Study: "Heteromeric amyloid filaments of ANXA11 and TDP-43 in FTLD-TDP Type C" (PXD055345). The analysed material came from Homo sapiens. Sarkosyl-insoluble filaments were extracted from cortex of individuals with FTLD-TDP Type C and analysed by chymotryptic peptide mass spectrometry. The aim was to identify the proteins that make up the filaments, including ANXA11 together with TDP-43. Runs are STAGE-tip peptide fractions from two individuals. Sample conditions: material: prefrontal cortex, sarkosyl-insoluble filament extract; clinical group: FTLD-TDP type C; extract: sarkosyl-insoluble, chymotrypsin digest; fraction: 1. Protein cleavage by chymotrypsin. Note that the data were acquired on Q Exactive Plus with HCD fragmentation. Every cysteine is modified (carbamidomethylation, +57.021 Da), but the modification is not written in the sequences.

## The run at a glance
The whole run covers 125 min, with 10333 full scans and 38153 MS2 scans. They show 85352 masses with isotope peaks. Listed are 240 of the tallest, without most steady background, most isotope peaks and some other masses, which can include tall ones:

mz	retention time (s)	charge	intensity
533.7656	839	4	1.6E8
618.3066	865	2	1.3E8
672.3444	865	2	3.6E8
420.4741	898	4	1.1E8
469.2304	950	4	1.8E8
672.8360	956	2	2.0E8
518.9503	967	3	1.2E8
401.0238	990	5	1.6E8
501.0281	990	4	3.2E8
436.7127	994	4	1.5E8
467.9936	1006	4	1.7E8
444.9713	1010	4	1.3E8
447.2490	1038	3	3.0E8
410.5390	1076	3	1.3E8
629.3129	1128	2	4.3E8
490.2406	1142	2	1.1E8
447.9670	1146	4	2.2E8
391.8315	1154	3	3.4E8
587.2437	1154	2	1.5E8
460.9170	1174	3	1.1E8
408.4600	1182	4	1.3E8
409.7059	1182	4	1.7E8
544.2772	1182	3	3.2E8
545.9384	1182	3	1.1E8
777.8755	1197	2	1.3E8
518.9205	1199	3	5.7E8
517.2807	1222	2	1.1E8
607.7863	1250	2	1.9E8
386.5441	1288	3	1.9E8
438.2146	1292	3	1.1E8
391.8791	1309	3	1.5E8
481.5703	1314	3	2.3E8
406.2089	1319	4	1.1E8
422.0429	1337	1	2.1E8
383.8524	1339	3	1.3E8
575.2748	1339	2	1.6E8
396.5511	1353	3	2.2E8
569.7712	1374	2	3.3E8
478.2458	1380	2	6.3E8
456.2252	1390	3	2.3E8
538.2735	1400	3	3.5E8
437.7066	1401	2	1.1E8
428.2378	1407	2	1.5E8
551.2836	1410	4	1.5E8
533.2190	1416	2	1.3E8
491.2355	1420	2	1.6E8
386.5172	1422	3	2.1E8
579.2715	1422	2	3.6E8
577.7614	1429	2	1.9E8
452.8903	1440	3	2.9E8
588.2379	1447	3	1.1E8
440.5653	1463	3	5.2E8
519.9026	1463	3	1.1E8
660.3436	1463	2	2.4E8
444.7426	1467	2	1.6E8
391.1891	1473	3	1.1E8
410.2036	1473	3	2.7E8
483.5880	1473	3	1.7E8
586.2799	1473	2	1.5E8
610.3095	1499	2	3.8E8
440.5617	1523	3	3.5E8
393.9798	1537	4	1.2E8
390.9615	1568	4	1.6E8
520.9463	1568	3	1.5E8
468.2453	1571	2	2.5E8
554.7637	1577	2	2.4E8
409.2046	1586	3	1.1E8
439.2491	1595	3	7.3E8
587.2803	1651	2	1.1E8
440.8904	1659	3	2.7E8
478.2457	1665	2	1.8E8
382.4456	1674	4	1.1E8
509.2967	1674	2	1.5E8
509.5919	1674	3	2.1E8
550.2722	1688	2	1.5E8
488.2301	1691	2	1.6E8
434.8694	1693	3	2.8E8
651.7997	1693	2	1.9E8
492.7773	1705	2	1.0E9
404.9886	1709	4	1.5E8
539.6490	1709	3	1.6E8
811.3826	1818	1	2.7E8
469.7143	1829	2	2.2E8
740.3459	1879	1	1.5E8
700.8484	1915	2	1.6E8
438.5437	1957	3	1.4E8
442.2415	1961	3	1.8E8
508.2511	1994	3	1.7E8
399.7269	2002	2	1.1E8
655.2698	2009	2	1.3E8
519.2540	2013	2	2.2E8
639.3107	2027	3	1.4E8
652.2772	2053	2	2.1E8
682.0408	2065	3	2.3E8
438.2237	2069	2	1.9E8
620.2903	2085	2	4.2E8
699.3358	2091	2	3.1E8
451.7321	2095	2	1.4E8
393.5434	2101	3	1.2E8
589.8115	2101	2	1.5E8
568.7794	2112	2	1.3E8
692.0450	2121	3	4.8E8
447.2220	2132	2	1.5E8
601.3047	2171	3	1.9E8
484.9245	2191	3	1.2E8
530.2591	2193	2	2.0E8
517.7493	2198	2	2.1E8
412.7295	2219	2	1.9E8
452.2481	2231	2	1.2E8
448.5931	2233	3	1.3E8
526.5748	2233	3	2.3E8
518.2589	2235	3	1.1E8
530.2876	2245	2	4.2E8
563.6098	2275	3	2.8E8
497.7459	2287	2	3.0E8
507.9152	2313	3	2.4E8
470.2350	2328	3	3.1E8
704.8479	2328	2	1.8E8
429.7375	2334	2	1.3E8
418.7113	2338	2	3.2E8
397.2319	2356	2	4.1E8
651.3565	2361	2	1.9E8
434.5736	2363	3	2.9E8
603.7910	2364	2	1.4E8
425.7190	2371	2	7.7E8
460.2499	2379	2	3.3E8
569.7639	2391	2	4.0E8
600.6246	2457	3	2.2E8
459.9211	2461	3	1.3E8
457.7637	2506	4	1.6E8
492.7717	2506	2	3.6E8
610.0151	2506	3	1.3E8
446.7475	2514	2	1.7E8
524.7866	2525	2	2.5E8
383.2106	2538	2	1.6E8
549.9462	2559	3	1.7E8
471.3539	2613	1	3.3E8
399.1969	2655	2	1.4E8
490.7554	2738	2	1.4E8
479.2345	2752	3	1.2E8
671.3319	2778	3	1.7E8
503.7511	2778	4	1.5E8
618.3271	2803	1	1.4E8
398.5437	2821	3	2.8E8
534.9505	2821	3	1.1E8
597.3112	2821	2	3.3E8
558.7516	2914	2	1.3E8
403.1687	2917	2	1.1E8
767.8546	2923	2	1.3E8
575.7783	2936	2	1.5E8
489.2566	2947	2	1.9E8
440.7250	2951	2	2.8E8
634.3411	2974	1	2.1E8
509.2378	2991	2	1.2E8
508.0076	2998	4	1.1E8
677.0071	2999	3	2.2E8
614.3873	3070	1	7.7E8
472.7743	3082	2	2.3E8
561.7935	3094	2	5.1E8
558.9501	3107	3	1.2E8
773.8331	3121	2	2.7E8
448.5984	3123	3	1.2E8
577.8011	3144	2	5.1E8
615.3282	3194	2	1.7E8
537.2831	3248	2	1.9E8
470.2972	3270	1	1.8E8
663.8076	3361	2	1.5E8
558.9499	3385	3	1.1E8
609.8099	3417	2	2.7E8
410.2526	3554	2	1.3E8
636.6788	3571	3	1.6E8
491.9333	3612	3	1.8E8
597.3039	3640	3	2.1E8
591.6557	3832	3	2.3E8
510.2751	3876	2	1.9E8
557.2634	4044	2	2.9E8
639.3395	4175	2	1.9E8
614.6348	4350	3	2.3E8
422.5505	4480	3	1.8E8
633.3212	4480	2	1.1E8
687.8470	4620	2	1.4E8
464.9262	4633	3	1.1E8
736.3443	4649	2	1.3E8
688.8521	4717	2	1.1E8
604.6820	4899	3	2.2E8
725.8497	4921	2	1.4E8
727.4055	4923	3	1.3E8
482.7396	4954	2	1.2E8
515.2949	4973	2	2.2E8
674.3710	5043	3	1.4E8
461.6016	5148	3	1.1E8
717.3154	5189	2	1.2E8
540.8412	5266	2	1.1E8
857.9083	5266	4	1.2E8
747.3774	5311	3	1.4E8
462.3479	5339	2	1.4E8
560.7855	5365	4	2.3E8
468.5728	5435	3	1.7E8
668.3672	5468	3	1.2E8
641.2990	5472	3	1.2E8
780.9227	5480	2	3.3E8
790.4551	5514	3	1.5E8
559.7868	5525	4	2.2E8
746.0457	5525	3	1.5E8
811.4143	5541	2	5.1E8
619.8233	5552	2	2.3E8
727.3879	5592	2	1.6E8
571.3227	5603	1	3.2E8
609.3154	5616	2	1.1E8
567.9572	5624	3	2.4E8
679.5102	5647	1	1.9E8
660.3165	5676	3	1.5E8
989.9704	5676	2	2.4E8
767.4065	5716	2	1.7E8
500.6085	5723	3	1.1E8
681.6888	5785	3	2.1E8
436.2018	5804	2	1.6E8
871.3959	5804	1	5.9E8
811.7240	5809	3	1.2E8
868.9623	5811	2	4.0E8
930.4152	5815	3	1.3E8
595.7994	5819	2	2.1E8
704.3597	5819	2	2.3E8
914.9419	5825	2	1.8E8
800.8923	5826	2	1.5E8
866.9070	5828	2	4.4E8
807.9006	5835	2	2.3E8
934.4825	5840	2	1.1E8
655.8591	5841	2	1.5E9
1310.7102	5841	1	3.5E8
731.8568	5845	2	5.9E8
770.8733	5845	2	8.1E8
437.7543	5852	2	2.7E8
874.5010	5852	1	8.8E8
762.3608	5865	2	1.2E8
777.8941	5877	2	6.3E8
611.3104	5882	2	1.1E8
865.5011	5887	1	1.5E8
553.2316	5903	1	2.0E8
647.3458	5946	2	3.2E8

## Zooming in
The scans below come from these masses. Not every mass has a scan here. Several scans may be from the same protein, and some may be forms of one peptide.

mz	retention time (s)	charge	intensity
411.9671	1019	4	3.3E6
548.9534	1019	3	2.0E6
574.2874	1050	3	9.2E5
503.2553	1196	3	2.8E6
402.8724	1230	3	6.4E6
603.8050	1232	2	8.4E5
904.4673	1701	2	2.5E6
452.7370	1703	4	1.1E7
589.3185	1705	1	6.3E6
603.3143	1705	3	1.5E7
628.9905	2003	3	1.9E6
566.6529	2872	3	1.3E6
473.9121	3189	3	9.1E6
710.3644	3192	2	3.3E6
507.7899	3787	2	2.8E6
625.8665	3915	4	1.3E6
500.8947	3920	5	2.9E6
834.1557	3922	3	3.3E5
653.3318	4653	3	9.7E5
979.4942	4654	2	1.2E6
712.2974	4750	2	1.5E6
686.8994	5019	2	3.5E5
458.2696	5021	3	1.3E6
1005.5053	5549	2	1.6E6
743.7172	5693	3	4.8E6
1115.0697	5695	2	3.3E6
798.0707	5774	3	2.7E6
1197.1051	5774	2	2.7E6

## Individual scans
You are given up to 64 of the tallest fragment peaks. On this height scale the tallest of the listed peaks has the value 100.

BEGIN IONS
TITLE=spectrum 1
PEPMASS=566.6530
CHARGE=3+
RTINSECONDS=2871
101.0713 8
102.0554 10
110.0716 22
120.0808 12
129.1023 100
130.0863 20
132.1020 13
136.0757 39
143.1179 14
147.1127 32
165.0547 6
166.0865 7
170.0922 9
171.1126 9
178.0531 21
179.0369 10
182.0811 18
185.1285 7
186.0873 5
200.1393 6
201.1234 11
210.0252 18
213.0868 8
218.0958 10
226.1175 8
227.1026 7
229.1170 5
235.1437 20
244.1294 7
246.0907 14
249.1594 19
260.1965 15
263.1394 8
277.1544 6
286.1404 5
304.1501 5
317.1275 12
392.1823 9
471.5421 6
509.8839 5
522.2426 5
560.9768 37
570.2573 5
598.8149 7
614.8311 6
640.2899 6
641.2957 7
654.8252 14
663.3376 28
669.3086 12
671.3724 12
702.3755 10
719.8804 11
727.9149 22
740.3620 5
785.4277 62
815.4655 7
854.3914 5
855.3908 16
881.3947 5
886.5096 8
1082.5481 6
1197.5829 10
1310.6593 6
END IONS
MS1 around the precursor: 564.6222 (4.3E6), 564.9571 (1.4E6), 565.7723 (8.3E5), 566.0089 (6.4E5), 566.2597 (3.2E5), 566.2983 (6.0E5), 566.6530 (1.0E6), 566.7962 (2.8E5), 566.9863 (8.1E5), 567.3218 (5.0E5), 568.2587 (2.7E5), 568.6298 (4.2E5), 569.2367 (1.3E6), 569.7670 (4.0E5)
Ion assignments: 101.07 is imm(Q), 102.06 is imm(E), 129.10 is y1-18, 130.09 is y1-17, 147.11 is y1, 226.12 is b2-18, 227.10 is b2-17, 244.13 is b2, 260.20 is y2, 560.98 is prec-17^3, 598.81 is b10^2, 614.83 is y10^2, 654.83 is b11-17^2, 663.34 is b11^2, 671.37 is y11^2, 719.88 is b12^2, 727.91 is y12^2, 785.43 is y13^2
Candidate peptides:
* KDIIRQPSEEEIIK [firm, 99%]
From: Astrocytic phosphoprotein PEA-15 (PEA15, Q15121)

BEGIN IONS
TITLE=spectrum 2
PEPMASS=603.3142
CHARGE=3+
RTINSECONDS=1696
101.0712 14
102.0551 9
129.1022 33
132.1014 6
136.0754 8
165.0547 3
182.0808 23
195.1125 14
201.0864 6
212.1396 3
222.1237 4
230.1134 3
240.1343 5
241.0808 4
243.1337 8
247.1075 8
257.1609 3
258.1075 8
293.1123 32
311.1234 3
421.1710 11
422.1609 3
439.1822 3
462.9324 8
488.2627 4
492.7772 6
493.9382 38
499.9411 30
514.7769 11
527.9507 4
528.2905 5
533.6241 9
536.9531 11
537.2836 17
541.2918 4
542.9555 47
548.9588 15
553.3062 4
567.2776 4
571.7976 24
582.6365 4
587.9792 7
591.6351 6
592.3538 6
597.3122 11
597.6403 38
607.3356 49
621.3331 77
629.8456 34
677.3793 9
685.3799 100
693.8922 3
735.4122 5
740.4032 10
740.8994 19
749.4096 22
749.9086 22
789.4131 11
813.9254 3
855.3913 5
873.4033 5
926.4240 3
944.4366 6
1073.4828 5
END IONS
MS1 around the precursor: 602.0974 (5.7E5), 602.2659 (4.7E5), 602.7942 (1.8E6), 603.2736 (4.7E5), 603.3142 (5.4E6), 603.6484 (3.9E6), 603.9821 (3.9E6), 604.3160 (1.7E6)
Ion assignments: 101.07 is imm(Q), 102.06 is imm(E), 136.08 is imm(Y), 182.08 is y1, 230.11 is internal-QE-28, 257.16 is internal-KQ, 258.11 is internal-QE, 293.11 is y2-18, 311.12 is y2, 421.17 is y3-18, 439.18 is y3, 514.78 is b9^2, 541.29 is y14^3, 567.28 is y4, 571.80 is b11^2, 597.31 is prec-18^3, 597.64 is prec-17^3, 621.33 is b12^2, 685.38 is b13^2, 740.40 is b14-18^2, 740.90 is b14-17^2, 749.41 is b14^2, 749.91 is b14^2 M+1, 813.93 is b15^2
Candidate peptides:
* GERRVTVTEGGVKQEY [good, 90%]
From: RNA 2'-O-methyltransferase FBLL1 (FBLL1, A6NHQ2)

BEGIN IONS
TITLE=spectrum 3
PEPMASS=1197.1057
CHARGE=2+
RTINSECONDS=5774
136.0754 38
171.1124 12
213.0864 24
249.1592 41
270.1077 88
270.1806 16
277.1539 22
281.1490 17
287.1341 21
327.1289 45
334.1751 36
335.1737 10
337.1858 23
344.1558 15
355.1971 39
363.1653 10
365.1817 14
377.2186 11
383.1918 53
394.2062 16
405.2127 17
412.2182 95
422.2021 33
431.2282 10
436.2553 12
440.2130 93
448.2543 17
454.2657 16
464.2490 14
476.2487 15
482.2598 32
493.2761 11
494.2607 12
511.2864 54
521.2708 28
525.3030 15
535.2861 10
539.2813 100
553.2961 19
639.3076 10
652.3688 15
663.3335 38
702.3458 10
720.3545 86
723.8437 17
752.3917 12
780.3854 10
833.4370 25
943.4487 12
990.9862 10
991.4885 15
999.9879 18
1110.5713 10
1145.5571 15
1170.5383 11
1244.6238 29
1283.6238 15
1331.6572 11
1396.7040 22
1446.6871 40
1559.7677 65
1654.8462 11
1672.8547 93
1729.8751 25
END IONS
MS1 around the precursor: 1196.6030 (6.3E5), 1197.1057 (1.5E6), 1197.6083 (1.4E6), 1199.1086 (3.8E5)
Ion assignments: 136.08 is imm(Y), 249.16 is a2, 270.11 is internal-GPD, 270.18 is internal-GLV, 277.15 is b2, 281.15 is y2, 287.13 is internal-GAAS, 327.13 is internal-GPDG, 334.18 is b3, 377.22 is a4, 383.19 is internal-IGPD, 405.21 is b4, 448.25 is a5, 476.25 is b5, 482.26 is internal-PDGLV, 663.33 is y6, 702.35 is y7-18, 720.35 is y7, 723.84 is b15^2, 780.39 is b16^2, 833.44 is y8, 990.99 is b21-18^2, 991.49 is b21-18^2 M+1, 999.99 is b21^2, 1145.56 is b12, 1244.62 is b13, 1331.66 is b14, 1446.69 is b15, 1559.77 is b16, 1654.85 is b17-18, 1672.85 is b17, 1729.88 is b18
Candidate peptides:
* YLGAASGTTVSHVSDIIGPDGLVY with an M+1 precursor [firm, 99%]
From: RNA 2'-O-methyltransferase FBLL1 (FBLL1, A6NHQ2)

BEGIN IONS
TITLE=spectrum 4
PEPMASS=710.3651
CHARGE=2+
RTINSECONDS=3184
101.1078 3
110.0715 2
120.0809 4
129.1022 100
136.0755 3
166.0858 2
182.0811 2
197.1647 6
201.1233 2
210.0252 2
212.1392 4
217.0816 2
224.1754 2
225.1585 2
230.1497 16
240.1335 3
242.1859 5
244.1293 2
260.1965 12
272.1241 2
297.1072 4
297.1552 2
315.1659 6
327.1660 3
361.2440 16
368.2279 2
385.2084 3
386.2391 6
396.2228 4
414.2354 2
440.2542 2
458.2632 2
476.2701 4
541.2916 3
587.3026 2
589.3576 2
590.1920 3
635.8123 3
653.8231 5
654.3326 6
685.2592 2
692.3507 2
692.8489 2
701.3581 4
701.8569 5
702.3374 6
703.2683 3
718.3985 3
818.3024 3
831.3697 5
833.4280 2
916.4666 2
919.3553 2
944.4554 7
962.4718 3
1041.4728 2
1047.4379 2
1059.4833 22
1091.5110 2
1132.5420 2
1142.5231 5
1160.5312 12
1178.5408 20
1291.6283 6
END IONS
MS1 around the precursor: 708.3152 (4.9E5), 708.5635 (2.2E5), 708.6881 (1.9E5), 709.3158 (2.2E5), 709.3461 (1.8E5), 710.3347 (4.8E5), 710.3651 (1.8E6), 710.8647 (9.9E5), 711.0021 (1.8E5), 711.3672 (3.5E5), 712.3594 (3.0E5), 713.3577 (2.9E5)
Ion assignments: 101.11 is a1, 201.12 is internal-IS, 212.14 is internal-TK-18, 217.08 is internal-SE, 224.18 is b2-18, 225.16 is b2-17, 230.15 is internal-TK, 242.19 is b2, 260.20 is y2, 361.24 is y3, 440.25 is b4-18, 458.26 is b4, 476.27 is y4, 587.30 is b5, 589.36 is y5, 635.81 is b11-18^2, 701.36 is prec-18^2, 701.86 is prec-17^2, 718.40 is y6, 831.37 is b7, 833.43 is y7, 916.47 is a8, 944.46 is b8, 962.47 is y8, 1041.47 is b9-18, 1059.48 is b9, 1091.51 is y9, 1132.54 is a10, 1142.52 is b10-18, 1160.53 is b10, 1178.54 is y10, 1291.63 is y11
Candidate peptides:
* KISEEDELDTKL [firm, 99%]
From: Astrocytic phosphoprotein PEA-15 (PEA15, Q15121)

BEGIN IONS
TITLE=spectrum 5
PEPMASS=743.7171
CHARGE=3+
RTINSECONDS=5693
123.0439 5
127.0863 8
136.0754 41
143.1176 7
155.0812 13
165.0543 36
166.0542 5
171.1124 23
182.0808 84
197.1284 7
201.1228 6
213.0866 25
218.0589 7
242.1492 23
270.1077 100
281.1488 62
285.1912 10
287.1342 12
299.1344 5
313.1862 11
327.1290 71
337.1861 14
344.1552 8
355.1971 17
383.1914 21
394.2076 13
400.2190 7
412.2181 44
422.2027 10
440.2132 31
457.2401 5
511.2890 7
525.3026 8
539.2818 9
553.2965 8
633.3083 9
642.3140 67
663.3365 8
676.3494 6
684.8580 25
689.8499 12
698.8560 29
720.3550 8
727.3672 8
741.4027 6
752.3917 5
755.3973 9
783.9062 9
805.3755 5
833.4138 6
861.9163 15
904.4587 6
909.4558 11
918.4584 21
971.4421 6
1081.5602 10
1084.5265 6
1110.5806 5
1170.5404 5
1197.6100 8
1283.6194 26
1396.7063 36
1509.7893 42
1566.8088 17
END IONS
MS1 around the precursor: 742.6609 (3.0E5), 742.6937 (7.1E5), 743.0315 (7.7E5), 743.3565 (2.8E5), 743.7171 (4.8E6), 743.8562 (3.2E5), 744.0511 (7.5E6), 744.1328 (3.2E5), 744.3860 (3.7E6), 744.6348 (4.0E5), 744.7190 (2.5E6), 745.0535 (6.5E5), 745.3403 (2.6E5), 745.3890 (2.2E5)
Ion assignments: 127.09 is internal-GP-28, 136.08 is imm(Y), 143.12 is a2, 155.08 is internal-GP, 171.11 is b2, 182.08 is y1, 201.12 is internal-TV, 213.09 is internal-PD, 242.15 is b3, 270.11 is internal-GPD, 281.15 is y2, 285.19 is a4, 287.13 is internal-GAAS, 313.19 is b4, 327.13 is internal-GPDG, 383.19 is internal-IGPD, 400.22 is b5, 457.24 is b6, 633.31 is b14-18^2, 642.31 is b14^2, 663.34 is y6, 689.85 is b15-18^2, 698.86 is b15^2, 720.36 is y7, 727.37 is y14-18^2, 755.40 is b16^2, 783.91 is b17^2, 909.46 is b20-18^2, 918.46 is b20^2, 1081.56 is b12, 1283.62 is b14, 1396.71 is b15, 1509.79 is b16, 1566.81 is b17
Candidate peptides:
* LGAASGTTVSHVSDIIGPDGLVY [firm, 99%]
From: RNA 2'-O-methyltransferase FBLL1 (FBLL1, A6NHQ2)

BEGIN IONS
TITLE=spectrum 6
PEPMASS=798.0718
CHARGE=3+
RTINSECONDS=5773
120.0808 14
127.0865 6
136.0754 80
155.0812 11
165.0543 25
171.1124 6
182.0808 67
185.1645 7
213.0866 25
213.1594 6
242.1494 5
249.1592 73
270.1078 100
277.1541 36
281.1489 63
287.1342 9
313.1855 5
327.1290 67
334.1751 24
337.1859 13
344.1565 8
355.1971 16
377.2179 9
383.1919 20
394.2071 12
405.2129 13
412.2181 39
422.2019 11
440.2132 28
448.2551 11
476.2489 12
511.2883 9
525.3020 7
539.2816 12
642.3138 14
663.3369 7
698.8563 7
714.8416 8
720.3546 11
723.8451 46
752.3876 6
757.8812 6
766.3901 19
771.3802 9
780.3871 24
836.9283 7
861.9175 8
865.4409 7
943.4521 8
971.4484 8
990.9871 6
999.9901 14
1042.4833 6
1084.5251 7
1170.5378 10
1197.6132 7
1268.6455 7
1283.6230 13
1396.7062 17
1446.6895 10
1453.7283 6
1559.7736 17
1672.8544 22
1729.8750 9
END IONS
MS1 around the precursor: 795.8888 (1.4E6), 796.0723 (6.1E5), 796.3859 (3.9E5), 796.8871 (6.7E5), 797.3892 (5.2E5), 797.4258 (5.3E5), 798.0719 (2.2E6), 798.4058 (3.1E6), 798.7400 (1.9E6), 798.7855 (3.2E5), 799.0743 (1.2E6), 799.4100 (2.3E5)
Compared with scan 5, the neutral mass is about 163.06 Da heavier. Shared peaks include that scan's y1, y2, y6 and y7. Moved by the same mass, divided by the ion's charge: scan 5's b2 to 334.18 (b3 here), b3 to 405.21 (b4 here), b4 to 476.25 (b5 here), b14 to 1446.69 (b15 here), b14^2 to 723.85 (b15^2 here).
Ion assignments: 127.09 is internal-GP-28, 136.08 is imm(Y), 155.08 is internal-GP, 171.11 is internal-LG, 182.08 is y1, 185.16 is internal-LV-28, 213.09 is internal-PD, 213.16 is internal-LV, 242.15 is internal-LGA, 249.16 is a2, 270.11 is internal-GPD, 277.15 is b2, 281.15 is y2, 287.13 is internal-GAAS, 313.19 is internal-LGAA, 327.13 is internal-GPDG, 334.18 is b3, 377.22 is a4, 383.19 is internal-IGPD, 405.21 is b4, 448.26 is a5, 476.25 is b5, 663.34 is y6, 714.84 is b15-18^2, 720.35 is y7, 723.85 is b15^2, 771.38 is b16-18^2, 780.39 is b16^2, 836.93 is b17^2, 865.44 is b18^2, 990.99 is b21-18^2, 999.99 is b21^2, 1446.69 is b15, 1453.73 is y14-18, 1559.77 is b16, 1672.85 is b17, 1729.88 is b18
Candidate peptides:
* YLGAASGTTVSHVSDIIGPDGLVY [good, 90%]
From: RNA 2'-O-methyltransferase FBLL1 (FBLL1, A6NHQ2)

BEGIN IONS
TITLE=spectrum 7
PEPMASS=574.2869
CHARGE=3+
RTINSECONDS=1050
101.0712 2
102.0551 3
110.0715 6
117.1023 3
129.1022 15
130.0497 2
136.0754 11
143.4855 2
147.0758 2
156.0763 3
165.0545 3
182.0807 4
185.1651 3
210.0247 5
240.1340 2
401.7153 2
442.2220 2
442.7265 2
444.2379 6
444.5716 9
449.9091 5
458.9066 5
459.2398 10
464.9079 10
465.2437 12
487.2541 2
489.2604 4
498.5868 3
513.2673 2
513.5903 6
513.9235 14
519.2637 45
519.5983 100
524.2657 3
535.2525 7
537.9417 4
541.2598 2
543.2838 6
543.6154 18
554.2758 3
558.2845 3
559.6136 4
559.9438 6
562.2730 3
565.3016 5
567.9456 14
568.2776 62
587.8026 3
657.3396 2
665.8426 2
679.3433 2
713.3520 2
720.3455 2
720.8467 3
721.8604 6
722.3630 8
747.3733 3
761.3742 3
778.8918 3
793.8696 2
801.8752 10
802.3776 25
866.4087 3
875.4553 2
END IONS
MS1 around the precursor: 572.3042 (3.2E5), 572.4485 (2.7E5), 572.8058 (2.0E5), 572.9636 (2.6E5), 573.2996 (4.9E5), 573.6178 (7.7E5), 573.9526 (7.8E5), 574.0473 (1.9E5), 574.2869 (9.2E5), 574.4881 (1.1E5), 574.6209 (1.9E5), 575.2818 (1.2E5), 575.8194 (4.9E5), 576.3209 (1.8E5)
Ion assignments: no assignments
Candidate peptides: no peptide assigned

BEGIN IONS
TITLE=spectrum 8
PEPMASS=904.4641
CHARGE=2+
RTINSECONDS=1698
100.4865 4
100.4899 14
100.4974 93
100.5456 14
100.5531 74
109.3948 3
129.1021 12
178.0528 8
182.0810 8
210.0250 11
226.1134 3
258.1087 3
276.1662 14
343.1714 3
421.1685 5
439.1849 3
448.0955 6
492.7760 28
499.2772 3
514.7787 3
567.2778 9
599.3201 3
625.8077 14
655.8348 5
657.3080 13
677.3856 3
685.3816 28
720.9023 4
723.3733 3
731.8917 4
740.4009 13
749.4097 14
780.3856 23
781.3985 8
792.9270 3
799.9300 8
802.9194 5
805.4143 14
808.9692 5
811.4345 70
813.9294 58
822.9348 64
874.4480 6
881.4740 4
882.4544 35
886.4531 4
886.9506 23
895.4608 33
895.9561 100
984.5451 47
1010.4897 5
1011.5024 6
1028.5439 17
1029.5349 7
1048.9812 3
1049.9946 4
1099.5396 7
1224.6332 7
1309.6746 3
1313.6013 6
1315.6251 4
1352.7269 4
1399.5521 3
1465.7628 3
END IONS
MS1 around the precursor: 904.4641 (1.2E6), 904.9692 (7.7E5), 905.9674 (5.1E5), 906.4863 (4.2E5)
The same neutral mass as scan 2, at another charge and at about the same time. Shared peaks include scan 2's b9^2, b13^2, b14^2, b15^2, y1, y3 and y4.
Ion assignments: 182.08 is y1, 258.11 is internal-QE, 343.17 is b3, 421.17 is y3-18, 439.18 is y3, 499.28 is b4, 514.78 is b9^2, 567.28 is y4, 685.38 is b13^2, 723.37 is y6, 740.40 is b14-18^2, 749.41 is b14^2, 780.39 is y7, 802.92 is y14-17^2, 805.41 is b15-17^2, 811.43 is y14^2, 813.93 is b15^2, 895.46 is prec-18^2, 895.96 is prec-17^2, 1010.49 is y9, 1028.54 is b9, 1224.63 is b12-17, 1309.67 is y12, 1352.73 is b13-17, 1465.76 is y13
Candidate peptides:
* GERRVTVTEGGVKQEY [firm, 99%]
From: RNA 2'-O-methyltransferase FBLL1 (FBLL1, A6NHQ2)

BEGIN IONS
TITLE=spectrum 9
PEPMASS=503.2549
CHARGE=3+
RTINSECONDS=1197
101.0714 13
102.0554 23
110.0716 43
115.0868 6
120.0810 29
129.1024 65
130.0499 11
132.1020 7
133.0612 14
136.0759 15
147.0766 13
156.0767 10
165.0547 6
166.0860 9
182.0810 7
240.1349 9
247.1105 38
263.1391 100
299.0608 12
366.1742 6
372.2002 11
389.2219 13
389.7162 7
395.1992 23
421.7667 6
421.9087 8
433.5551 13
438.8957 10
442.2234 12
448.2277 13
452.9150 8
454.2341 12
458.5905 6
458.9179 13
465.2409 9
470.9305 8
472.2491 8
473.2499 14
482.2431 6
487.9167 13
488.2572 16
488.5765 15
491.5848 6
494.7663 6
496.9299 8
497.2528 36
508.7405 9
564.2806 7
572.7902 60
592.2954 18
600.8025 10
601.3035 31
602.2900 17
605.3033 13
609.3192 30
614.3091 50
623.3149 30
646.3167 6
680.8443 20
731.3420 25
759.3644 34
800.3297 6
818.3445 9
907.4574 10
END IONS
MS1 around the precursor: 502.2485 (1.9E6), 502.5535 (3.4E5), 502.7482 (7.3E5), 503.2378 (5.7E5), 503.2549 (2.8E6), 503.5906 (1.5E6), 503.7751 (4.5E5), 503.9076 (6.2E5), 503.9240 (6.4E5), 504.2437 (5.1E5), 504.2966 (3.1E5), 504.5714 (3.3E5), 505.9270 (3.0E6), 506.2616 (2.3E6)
Ion assignments: 101.07 is imm(Q), 102.06 is imm(E), 120.08 is imm(F), 166.09 is y1, 263.14 is y2, 366.17 is b6^2, 372.20 is b3, 389.22 is y6^2, 473.25 is b4, 497.25 is prec-18^3, 508.74 is b8^2, 564.28 is b9-17^2, 572.79 is b9^2, 602.29 is b5, 614.31 is b10-18^2, 623.31 is b10^2, 731.34 is b6
Candidate peptides:
* RSQTEEERKTPF [firm, 99%]
From: Na(+)/citrate cotransporter (SLC13A5, Q86YT5)

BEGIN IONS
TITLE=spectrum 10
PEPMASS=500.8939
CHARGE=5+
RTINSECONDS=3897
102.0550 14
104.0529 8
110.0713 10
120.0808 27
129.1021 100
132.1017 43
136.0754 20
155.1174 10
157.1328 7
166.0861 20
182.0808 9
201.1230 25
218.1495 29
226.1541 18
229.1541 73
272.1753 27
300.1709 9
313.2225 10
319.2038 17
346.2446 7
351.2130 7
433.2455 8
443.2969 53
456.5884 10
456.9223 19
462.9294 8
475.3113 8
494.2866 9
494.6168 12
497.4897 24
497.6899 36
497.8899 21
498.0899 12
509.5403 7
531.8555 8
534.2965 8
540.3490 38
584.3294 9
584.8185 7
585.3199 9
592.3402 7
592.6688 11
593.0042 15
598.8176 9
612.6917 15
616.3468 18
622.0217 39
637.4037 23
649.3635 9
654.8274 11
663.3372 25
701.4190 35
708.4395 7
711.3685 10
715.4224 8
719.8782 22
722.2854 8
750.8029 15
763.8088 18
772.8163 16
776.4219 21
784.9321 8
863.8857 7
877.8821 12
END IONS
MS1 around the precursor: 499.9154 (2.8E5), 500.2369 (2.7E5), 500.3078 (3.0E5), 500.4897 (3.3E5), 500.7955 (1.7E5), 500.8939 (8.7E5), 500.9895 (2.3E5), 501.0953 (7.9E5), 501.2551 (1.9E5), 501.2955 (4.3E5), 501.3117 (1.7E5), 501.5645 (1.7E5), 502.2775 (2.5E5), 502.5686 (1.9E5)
Compared with scan 1, the neutral mass is about 802.50 Da heavier. Shared peaks include that scan's b10^2, b11^2 and b12^2.
Ion assignments: 102.06 is imm(E), 201.12 is y2-17, 218.15 is y2, 313.22 is internal-KLA, 319.20 is y6^2, 346.24 is y3, 443.30 is y4, 475.31 is y9^2, 497.49 is prec-17^5, 497.69 is prec-17^5 M+1, 497.89 is prec-17^5 M+2, 498.09 is prec-17^5 M+3, 531.86 is y10^2, 534.30 is b9^2, 540.35 is y5, 598.82 is b10^2, 622.02 is b16^3, 637.40 is y6, 654.83 is b11-17^2, 663.34 is b11^2, 708.44 is y7, 711.37 is b12-17^2, 715.42 is y19^3, 719.88 is b12^2, 776.42 is b13^2
Candidate peptides:
* KDIIRQPSEEEIIKLAPPPKKA [firm, 99%]
From: Astrocytic phosphoprotein PEA-15 (PEA15, Q15121)

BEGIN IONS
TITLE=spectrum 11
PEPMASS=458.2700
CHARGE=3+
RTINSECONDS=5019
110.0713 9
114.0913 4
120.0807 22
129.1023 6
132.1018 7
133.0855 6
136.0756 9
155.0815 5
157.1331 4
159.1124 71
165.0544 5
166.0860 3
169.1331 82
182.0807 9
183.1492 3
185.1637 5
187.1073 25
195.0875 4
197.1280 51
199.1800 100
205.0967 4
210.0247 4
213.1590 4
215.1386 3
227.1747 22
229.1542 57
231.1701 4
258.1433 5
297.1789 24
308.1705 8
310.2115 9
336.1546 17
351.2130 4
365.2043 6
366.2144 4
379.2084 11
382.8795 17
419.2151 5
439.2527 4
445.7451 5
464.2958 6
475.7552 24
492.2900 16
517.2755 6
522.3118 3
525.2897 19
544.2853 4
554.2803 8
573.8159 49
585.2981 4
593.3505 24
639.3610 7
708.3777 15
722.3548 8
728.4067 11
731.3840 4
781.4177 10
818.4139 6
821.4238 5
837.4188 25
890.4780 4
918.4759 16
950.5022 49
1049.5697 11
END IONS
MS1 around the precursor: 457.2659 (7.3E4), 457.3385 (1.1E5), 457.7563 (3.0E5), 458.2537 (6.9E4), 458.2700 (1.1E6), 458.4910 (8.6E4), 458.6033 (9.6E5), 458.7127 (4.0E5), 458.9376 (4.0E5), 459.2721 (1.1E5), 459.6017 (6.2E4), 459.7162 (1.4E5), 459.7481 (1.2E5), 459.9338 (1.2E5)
Ion assignments: 110.07 is imm(H), 114.09 is y1-18, 132.10 is y1, 169.13 is internal-PV-28, 185.16 is internal-VL-28, 197.13 is internal-PV, 199.18 is a2, 213.16 is internal-VL, 227.17 is b2, 229.15 is y2, 297.18 is y5^2, 310.21 is internal-IPV, 365.20 is internal-ARH, 366.21 is y3, 382.88 is y10^3, 419.22 is y7^2, 439.25 is internal-PVLE, 475.76 is y8^2, 522.31 is y4, 525.29 is y9^2, 554.28 is internal-PVLED, 573.82 is y10^2, 593.35 is y5, 708.38 is y6, 837.42 is y7, 950.50 is y8, 1049.57 is y9
Candidate peptides:
* IIPVLEDARHPL [firm, 99%]
From: RNA 2'-O-methyltransferase FBLL1 (FBLL1, A6NHQ2)

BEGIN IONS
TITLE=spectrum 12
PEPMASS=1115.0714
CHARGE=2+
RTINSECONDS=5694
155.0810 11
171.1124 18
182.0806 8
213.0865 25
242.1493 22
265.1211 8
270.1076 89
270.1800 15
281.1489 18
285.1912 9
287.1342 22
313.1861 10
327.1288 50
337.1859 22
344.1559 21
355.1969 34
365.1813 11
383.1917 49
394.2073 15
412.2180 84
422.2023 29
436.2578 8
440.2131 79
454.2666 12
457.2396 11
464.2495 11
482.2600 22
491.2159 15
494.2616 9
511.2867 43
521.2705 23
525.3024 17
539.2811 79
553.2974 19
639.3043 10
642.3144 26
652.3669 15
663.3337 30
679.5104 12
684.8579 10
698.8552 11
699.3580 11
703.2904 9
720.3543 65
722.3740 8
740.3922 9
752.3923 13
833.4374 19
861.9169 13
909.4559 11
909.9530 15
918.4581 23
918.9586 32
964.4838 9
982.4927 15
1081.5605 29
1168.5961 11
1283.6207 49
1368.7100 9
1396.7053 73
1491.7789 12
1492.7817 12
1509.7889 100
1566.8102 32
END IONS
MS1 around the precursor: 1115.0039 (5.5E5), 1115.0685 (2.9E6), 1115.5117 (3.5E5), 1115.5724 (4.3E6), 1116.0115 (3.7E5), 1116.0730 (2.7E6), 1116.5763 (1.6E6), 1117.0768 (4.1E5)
The same neutral mass as scan 5, in a different charge state and at about the same time. Recurring here: that scan's b15^2, b16, b17, b20^2, y1, y2, y6 and y7.
Ion assignments: 171.11 is b2, 182.08 is y1, 242.15 is b3, 270.11 is internal-GPD, 270.18 is internal-GLV, 281.15 is y2, 285.19 is a4, 287.13 is internal-GAAS, 313.19 is b4, 327.13 is internal-GPDG, 383.19 is internal-IGPD, 457.24 is b6, 482.26 is internal-PDGLV, 642.31 is b14^2, 663.33 is y6, 698.86 is b15^2, 699.36 is b15^2 M+1, 720.35 is y7, 740.39 is b9-18, 833.44 is y8, 909.46 is b20-18^2, 909.95 is b20-18^2 M+1, 918.46 is b20^2, 918.96 is b20^2 M+1, 964.48 is b11-18, 982.49 is b11, 1081.56 is b12, 1168.60 is b13, 1283.62 is b14, 1368.71 is a15, 1396.71 is b15, 1491.78 is b16-18, 1492.78 is b16-18 M+1, 1509.79 is b16, 1566.81 is b17
Candidate peptides:
* LGAASGTTVSHVSDIIGPDGLVY [firm, 99%]
From: RNA 2'-O-methyltransferase FBLL1 (FBLL1, A6NHQ2)

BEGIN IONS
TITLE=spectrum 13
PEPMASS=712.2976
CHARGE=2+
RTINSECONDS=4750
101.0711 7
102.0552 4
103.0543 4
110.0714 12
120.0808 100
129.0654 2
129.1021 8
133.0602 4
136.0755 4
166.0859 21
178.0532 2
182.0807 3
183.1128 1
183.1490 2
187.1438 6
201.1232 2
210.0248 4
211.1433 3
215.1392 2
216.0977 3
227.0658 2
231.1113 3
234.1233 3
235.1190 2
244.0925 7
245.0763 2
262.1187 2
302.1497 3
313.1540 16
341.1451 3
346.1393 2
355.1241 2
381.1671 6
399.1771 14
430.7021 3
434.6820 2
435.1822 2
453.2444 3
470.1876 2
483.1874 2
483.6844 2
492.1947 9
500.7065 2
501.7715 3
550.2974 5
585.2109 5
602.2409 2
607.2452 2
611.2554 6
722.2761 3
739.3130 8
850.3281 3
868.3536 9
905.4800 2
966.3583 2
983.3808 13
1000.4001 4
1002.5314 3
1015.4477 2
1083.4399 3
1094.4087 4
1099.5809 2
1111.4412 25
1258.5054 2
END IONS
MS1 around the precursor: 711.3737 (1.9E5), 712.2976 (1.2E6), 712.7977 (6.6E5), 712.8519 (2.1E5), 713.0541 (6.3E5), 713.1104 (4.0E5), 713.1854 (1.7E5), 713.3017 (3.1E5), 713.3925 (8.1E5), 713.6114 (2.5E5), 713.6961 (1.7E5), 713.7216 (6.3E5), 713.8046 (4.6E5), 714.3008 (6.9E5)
Ion assignments: 101.07 is imm(Q), 102.06 is imm(E), 110.07 is imm(H), 120.08 is imm(F), 166.09 is y1, 216.10 is internal-DQ-28, 227.07 is internal-ED-18, 234.12 is a2, 235.12 is internal-HP, 244.09 is internal-DQ, 245.08 is internal-ED, 262.12 is b2, 313.15 is y2, 341.15 is internal-PDQ, 381.17 is b3-18, 399.18 is b3, 434.68 is b7^2, 435.18 is b7^2 M+1, 470.19 is internal-PDQE, 483.19 is b8-18^2, 483.68 is b8-17^2, 492.19 is b8^2, 585.21 is internal-PDQED, 611.26 is b5, 739.31 is b6, 868.35 is b7, 966.36 is b8-17, 983.38 is b8, 1083.44 is a9, 1094.41 is b9-17, 1111.44 is b9, 1258.51 is b10
Candidate peptides:
* NFHPDQEDQFF [firm, 99%]
From: FAST kinase domain-containing protein 4 (TBRG4, Q969Z0)

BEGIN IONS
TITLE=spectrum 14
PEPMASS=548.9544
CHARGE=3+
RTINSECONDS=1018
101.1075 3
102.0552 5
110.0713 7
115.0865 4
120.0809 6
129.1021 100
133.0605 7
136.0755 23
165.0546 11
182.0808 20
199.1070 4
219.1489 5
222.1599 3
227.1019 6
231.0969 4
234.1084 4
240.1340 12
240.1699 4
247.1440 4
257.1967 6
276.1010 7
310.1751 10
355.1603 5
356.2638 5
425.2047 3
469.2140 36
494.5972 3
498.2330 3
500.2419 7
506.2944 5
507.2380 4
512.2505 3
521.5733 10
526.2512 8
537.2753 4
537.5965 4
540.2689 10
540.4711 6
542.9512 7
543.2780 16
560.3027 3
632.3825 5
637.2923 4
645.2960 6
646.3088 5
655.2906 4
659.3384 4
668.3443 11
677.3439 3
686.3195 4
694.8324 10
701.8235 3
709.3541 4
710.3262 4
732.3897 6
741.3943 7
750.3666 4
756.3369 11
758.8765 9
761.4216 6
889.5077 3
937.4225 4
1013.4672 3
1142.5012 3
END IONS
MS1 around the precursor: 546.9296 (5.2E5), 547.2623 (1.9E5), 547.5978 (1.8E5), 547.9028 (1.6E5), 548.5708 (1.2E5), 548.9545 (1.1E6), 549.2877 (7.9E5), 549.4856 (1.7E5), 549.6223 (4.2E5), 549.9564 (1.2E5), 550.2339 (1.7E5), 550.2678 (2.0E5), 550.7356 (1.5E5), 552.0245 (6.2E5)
Ion assignments: 101.11 is a1, 102.06 is imm(E), 120.08 is imm(F), 129.10 is b2^2, 136.08 is imm(Y), 182.08 is y1, 219.15 is internal-VF-28, 231.10 is internal-TE, 240.17 is b2-17, 247.14 is internal-VF, 257.20 is b2, 310.18 is y2, 356.26 is b3, 498.23 is y8-18^2, 507.24 is y8^2, 526.25 is y4, 542.95 is prec-18^3, 543.28 is prec-17^3, 560.30 is b9^2, 632.38 is b5, 645.30 is y10^2, 655.29 is y5, 659.34 is b11-18^2, 668.34 is b11^2, 686.32 is y11-17^2, 694.83 is y11^2, 732.39 is b12^2, 750.37 is y12-17^2, 756.34 is y6, 758.88 is y12^2, 761.42 is b6, 889.51 is b7, 1013.47 is y8, 1142.50 is y9
Candidate peptides:
* KKVFEEKTESEKY [firm, 99%]
From: Mitochondrial transcription rescue factor 1 (MTRES1, Q9P0P8)

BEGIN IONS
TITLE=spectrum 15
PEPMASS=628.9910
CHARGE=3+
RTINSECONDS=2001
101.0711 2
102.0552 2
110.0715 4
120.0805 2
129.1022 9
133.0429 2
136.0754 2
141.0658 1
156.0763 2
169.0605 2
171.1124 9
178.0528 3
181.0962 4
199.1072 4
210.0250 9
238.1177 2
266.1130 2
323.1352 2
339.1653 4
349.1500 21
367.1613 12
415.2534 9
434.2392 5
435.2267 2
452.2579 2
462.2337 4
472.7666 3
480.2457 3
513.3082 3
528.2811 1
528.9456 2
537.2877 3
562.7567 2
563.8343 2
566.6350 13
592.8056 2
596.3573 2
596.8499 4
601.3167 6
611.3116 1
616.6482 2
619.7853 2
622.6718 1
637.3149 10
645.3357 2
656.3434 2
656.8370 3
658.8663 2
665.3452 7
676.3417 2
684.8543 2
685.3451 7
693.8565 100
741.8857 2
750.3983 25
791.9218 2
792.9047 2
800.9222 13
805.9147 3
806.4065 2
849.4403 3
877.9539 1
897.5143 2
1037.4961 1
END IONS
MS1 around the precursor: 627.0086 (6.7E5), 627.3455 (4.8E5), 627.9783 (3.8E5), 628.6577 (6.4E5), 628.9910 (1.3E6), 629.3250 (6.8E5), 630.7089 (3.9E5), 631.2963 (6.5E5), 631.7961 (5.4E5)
Ion assignments: 101.07 is imm(Q), 102.06 is a1, 169.06 is b2-18, 171.11 is internal-LG, 181.10 is internal-PT-18, 199.11 is internal-PT, 266.11 is b3-18, 367.16 is b4-18, 415.25 is y6^2, 472.77 is y7^2, 480.25 is b5-18, 528.28 is y8-18^2, 537.29 is y8^2, 566.64 is y14^3, 592.81 is y9-17^2, 601.32 is y9^2, 656.34 is y10-18^2, 656.84 is y10-17^2, 665.35 is y10^2, 684.85 is y11-18^2, 685.35 is y11-17^2, 693.86 is y11^2, 741.89 is y12-17^2, 750.40 is y12^2, 791.92 is y13-18^2, 800.92 is y13^2, 849.44 is y14^2, 877.95 is y15^2
Candidate peptides:
* EGPTLGQQEDQERKRL with an M+1 precursor [firm, 99%]
From: Na(+)/citrate cotransporter (SLC13A5, Q86YT5)

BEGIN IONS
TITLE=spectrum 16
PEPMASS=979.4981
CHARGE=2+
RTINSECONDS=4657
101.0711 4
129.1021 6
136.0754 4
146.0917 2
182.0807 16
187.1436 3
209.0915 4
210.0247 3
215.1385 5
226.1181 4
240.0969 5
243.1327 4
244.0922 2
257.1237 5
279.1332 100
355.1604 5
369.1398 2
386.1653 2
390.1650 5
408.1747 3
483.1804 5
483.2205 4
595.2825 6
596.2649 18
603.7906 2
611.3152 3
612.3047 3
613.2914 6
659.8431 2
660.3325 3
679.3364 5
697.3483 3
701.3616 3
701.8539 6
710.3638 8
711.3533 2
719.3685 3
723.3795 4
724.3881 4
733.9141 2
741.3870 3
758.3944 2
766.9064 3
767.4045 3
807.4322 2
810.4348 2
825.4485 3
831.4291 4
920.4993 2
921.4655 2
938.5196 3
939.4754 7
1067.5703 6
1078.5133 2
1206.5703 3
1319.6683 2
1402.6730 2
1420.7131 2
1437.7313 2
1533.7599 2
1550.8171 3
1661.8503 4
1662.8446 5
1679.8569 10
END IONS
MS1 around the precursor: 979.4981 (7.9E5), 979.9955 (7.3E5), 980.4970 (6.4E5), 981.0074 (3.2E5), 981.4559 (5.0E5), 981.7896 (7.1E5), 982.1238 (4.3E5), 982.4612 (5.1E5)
Ion assignments: 101.07 is a1, 136.08 is imm(Y), 182.08 is y1, 187.14 is internal-LT-28, 215.14 is internal-LT, 226.12 is internal-PQ, 240.10 is b2-17, 243.13 is internal-LE, 244.09 is internal-EN, 257.12 is b2, 279.13 is y2, 355.16 is internal-PQE, 369.14 is b3-17, 386.17 is b3, 390.17 is y3-18, 408.17 is y3, 483.18 is b4-17, 483.22 is internal-PQEQ, 595.28 is b5-18, 596.26 is b5-17, 603.79 is b10-17^2, 612.30 is b10^2, 613.29 is b5, 659.84 is b11-18^2, 660.33 is b11-17^2, 697.35 is internal-PQEQLT, 710.36 is b12-18^2, 719.37 is b12^2, 723.38 is b6-18, 741.39 is b6, 766.91 is b13-18^2, 767.40 is b13-17^2, 831.43 is b14-18^2, 1078.51 is b9-17, 1206.57 is b10-17, 1420.71 is b12-17, 1437.73 is b12, 1550.82 is b13, 1661.85 is b14-18, 1662.84 is b14-18 M+1, 1679.86 is b14
Candidate peptides:
* QQENLKPQEQLTLEPY [firm, 99%]
From: RNA 2'-O-methyltransferase FBLL1 (FBLL1, A6NHQ2)

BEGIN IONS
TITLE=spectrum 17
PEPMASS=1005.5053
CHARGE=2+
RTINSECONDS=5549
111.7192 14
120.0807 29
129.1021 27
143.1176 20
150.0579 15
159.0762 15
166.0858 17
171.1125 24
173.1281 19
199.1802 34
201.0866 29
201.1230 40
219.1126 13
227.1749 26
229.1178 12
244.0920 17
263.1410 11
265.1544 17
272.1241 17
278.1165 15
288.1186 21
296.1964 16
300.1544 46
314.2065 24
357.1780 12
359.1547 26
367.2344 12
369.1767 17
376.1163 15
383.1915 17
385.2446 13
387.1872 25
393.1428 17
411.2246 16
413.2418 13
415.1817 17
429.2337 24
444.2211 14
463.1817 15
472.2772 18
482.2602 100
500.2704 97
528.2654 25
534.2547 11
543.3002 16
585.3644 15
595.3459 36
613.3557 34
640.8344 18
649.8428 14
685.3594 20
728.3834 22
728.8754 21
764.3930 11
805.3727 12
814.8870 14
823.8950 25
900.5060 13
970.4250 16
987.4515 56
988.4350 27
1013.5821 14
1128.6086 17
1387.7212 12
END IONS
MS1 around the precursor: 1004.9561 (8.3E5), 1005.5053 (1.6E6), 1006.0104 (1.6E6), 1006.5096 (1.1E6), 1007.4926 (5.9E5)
Ion assignments: 120.08 is imm(F), 166.09 is y1, 199.18 is a2, 227.17 is b2, 265.15 is y2, 296.20 is b3-18, 314.21 is b3, 649.84 is b12-18^2, 685.36 is b13-18^2, 728.88 is b14-18^2, 764.39 is b15-18^2, 1013.58 is b9, 1128.61 is b10, 1387.72 is b13
Candidate peptides:
* LISIKANCIDSTASAEAVF [good, 90%]
From: RNA 2'-O-methyltransferase FBLL1 (FBLL1, A6NHQ2)

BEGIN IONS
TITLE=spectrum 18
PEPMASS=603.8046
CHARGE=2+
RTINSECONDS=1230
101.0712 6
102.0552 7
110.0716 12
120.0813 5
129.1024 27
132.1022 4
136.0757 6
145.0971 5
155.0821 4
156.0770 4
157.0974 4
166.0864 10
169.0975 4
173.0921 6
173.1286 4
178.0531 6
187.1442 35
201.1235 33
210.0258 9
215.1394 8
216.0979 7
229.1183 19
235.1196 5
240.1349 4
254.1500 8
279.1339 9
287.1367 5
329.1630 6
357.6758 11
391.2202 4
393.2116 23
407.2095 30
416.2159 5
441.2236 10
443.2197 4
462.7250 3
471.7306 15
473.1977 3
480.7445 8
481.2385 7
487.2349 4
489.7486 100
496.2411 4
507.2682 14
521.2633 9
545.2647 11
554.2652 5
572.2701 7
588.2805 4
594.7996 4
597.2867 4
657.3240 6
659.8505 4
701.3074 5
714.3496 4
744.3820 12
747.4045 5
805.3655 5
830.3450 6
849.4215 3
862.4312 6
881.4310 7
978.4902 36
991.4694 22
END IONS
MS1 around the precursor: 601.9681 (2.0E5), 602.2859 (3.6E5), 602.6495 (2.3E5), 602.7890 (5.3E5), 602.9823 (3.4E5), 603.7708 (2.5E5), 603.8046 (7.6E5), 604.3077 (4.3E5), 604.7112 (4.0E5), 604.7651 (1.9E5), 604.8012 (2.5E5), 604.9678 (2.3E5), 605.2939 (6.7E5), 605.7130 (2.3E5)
Ion assignments: 102.06 is imm(E), 110.07 is imm(H), 120.08 is imm(F), 129.10 is internal-GV-28, 157.10 is internal-GV, 166.09 is y1, 201.12 is a2, 229.12 is b2, 235.12 is internal-PH, 391.22 is internal-PHR, 441.22 is y7^2, 443.22 is b7^2, 462.73 is b8-18^2, 471.73 is b8^2, 480.74 is y8-18^2, 481.24 is y8-17^2, 489.75 is y8^2, 521.26 is b9^2, 545.26 is y9-18^2, 554.27 is y9^2, 588.28 is y5, 594.80 is prec-18^2, 657.32 is internal-PHRHE, 744.38 is y6, 881.43 is y7, 978.49 is y8
Candidate peptides:
* VEPHRHEGVF [firm, 99%]
From: RNA 2'-O-methyltransferase FBLL1 (FBLL1, A6NHQ2) (or a close relative)

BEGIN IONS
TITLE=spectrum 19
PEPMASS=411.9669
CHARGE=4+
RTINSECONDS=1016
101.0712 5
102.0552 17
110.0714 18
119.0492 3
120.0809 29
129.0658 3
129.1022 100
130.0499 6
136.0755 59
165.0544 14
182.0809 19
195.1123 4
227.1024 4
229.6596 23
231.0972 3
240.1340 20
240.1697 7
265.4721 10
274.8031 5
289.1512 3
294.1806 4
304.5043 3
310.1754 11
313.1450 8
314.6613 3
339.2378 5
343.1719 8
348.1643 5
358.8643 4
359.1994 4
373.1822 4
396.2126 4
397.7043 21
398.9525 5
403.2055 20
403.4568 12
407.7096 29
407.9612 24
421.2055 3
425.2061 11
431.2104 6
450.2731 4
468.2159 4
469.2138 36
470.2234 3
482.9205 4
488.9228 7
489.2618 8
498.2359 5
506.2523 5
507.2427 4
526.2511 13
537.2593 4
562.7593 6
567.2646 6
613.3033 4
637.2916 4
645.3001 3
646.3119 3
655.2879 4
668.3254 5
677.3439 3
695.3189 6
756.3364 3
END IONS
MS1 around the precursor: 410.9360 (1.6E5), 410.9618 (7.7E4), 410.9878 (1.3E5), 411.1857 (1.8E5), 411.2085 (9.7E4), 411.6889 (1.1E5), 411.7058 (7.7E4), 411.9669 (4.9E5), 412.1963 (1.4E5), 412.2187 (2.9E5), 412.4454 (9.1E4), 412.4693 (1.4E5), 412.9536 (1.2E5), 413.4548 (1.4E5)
The same neutral mass as scan 14, in a different charge state and at about the same time. The peaks in common include scan 14's b2^2, y1, y2, y4, y5, y6, y8^2 and y10^2.
Ion assignments: 102.06 is imm(E), 120.08 is imm(F), 129.10 is b2^2, 136.08 is imm(Y), 182.08 is y1, 231.10 is internal-TE, 240.17 is b2-17, 310.18 is y2, 339.24 is b3-17, 407.71 is prec-17^4, 407.96 is prec-17^4 M+1, 421.21 is y3-18, 498.24 is y8-18^2, 506.25 is y12^3, 507.24 is y8^2, 526.25 is y4, 562.76 is y9-18^2, 637.29 is y5-18, 645.30 is y10^2, 655.29 is y5, 756.34 is y6
Candidate peptides:
* KKVFEEKTESEKY [firm, 99%]
From: Mitochondrial transcription rescue factor 1 (MTRES1, Q9P0P8)

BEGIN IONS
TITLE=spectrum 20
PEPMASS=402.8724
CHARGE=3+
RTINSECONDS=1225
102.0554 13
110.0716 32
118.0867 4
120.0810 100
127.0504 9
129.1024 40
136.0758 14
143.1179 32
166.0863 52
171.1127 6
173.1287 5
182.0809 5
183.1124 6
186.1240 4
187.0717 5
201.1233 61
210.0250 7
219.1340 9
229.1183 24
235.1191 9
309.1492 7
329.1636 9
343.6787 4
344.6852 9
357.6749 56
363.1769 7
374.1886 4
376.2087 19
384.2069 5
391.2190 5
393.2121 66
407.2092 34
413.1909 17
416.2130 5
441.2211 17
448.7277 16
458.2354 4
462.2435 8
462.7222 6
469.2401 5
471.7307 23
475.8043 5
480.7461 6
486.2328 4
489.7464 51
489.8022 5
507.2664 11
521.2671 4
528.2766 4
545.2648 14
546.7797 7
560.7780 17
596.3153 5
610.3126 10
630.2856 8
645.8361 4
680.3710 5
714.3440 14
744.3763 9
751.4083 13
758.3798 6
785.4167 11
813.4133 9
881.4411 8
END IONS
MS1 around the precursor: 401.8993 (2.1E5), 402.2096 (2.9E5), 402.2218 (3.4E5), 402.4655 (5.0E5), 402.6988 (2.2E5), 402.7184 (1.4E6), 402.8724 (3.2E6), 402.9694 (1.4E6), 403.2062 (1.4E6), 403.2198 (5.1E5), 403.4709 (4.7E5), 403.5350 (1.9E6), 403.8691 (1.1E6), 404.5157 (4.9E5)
Same neutral mass as scan 18, in a different charge state and at about the same time. Recurring here: that scan's b2, b8^2, b9^2, y1, y6, y7, y7^2 and y8^2.
Ion assignments: 102.06 is imm(E), 110.07 is imm(H), 120.08 is imm(F), 166.09 is y1, 187.07 is internal-EG, 201.12 is a2, 229.12 is b2, 235.12 is internal-PH, 391.22 is internal-PHR, 441.22 is y7^2, 462.72 is b8-18^2, 471.73 is b8^2, 480.75 is y8-18^2, 489.75 is y8^2, 521.27 is b9^2, 528.28 is internal-PHRH, 545.26 is y9-18^2, 714.34 is internal-PHRHEG, 744.38 is y6, 881.44 is y7
Candidate peptides:
* VEPHRHEGVF [firm, 98%]
From: RNA 2'-O-methyltransferase FBLL1 (FBLL1, A6NHQ2) (or a close relative)

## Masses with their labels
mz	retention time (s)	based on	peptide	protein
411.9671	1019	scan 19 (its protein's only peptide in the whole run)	KKVFEEKTESEKY	MTRES1 (rests on one peptide)
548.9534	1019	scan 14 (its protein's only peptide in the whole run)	KKVFEEKTESEKY	MTRES1 (rests on one peptide)
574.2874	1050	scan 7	unknown	-
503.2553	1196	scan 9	RSQTEEERKTPF	SLC13A5
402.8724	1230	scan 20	VEPHRHEGVF	FBLL1 (or a close relative)
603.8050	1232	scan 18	VEPHRHEGVF	FBLL1 (or a close relative)
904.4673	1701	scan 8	GERRVTVTEGGVKQEY	FBLL1
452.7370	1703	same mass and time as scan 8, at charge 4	GERRVTVTEGGVKQEY	FBLL1
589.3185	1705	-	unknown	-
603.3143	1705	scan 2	GERRVTVTEGGVKQEY	FBLL1
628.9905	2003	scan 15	EGPTLGQQEDQERKRL with an M+1 precursor	SLC13A5
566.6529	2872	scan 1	KDIIRQPSEEEIIK	PEA15
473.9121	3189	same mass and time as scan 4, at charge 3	KISEEDELDTKL	PEA15
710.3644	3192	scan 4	KISEEDELDTKL	PEA15
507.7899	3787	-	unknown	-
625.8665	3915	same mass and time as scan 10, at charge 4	KDIIRQPSEEEIIKLAPPPKKA	PEA15
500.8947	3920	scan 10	KDIIRQPSEEEIIKLAPPPKKA	PEA15
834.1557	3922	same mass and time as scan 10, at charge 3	KDIIRQPSEEEIIKLAPPPKKA	PEA15
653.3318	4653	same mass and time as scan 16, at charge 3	QQENLKPQEQLTLEPY	FBLL1
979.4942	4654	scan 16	QQENLKPQEQLTLEPY	FBLL1
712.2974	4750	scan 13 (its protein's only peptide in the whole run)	NFHPDQEDQFF	TBRG4 (rests on one peptide)
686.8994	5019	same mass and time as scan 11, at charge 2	IIPVLEDARHPL	FBLL1
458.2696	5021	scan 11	IIPVLEDARHPL	FBLL1
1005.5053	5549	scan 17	LISIKANCIDSTASAEAVF	FBLL1
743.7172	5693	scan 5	LGAASGTTVSHVSDIIGPDGLVY	FBLL1
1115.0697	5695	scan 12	LGAASGTTVSHVSDIIGPDGLVY	FBLL1
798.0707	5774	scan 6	YLGAASGTTVSHVSDIIGPDGLVY	FBLL1
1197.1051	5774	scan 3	YLGAASGTTVSHVSDIIGPDGLVY with an M+1 precursor	FBLL1

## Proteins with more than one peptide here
- Scans 1, 4 and 10: 3 peptides of Astrocytic phosphoprotein PEA-15 (PEA15, Q15121). These scans cover residues 88-99 and 109-130 of its 130 residues.
- Scans 2, 3, 5, 6, 8, 11, 12, 16, 17, 18 and 20: 7 peptides of RNA 2'-O-methyltransferase FBLL1 (FBLL1, A6NHQ2). These scans cover residues 100-109, 131-146, 177-200, 222-233, 273-291 and 299-314 of its 334 residues. 1 of the peptides could also come from a close relative.
- Scans 9 and 15: 2 peptides of Na(+)/citrate cotransporter (SLC13A5, Q86YT5). These scans cover residues 189-204 and 380-391 of its 568 residues.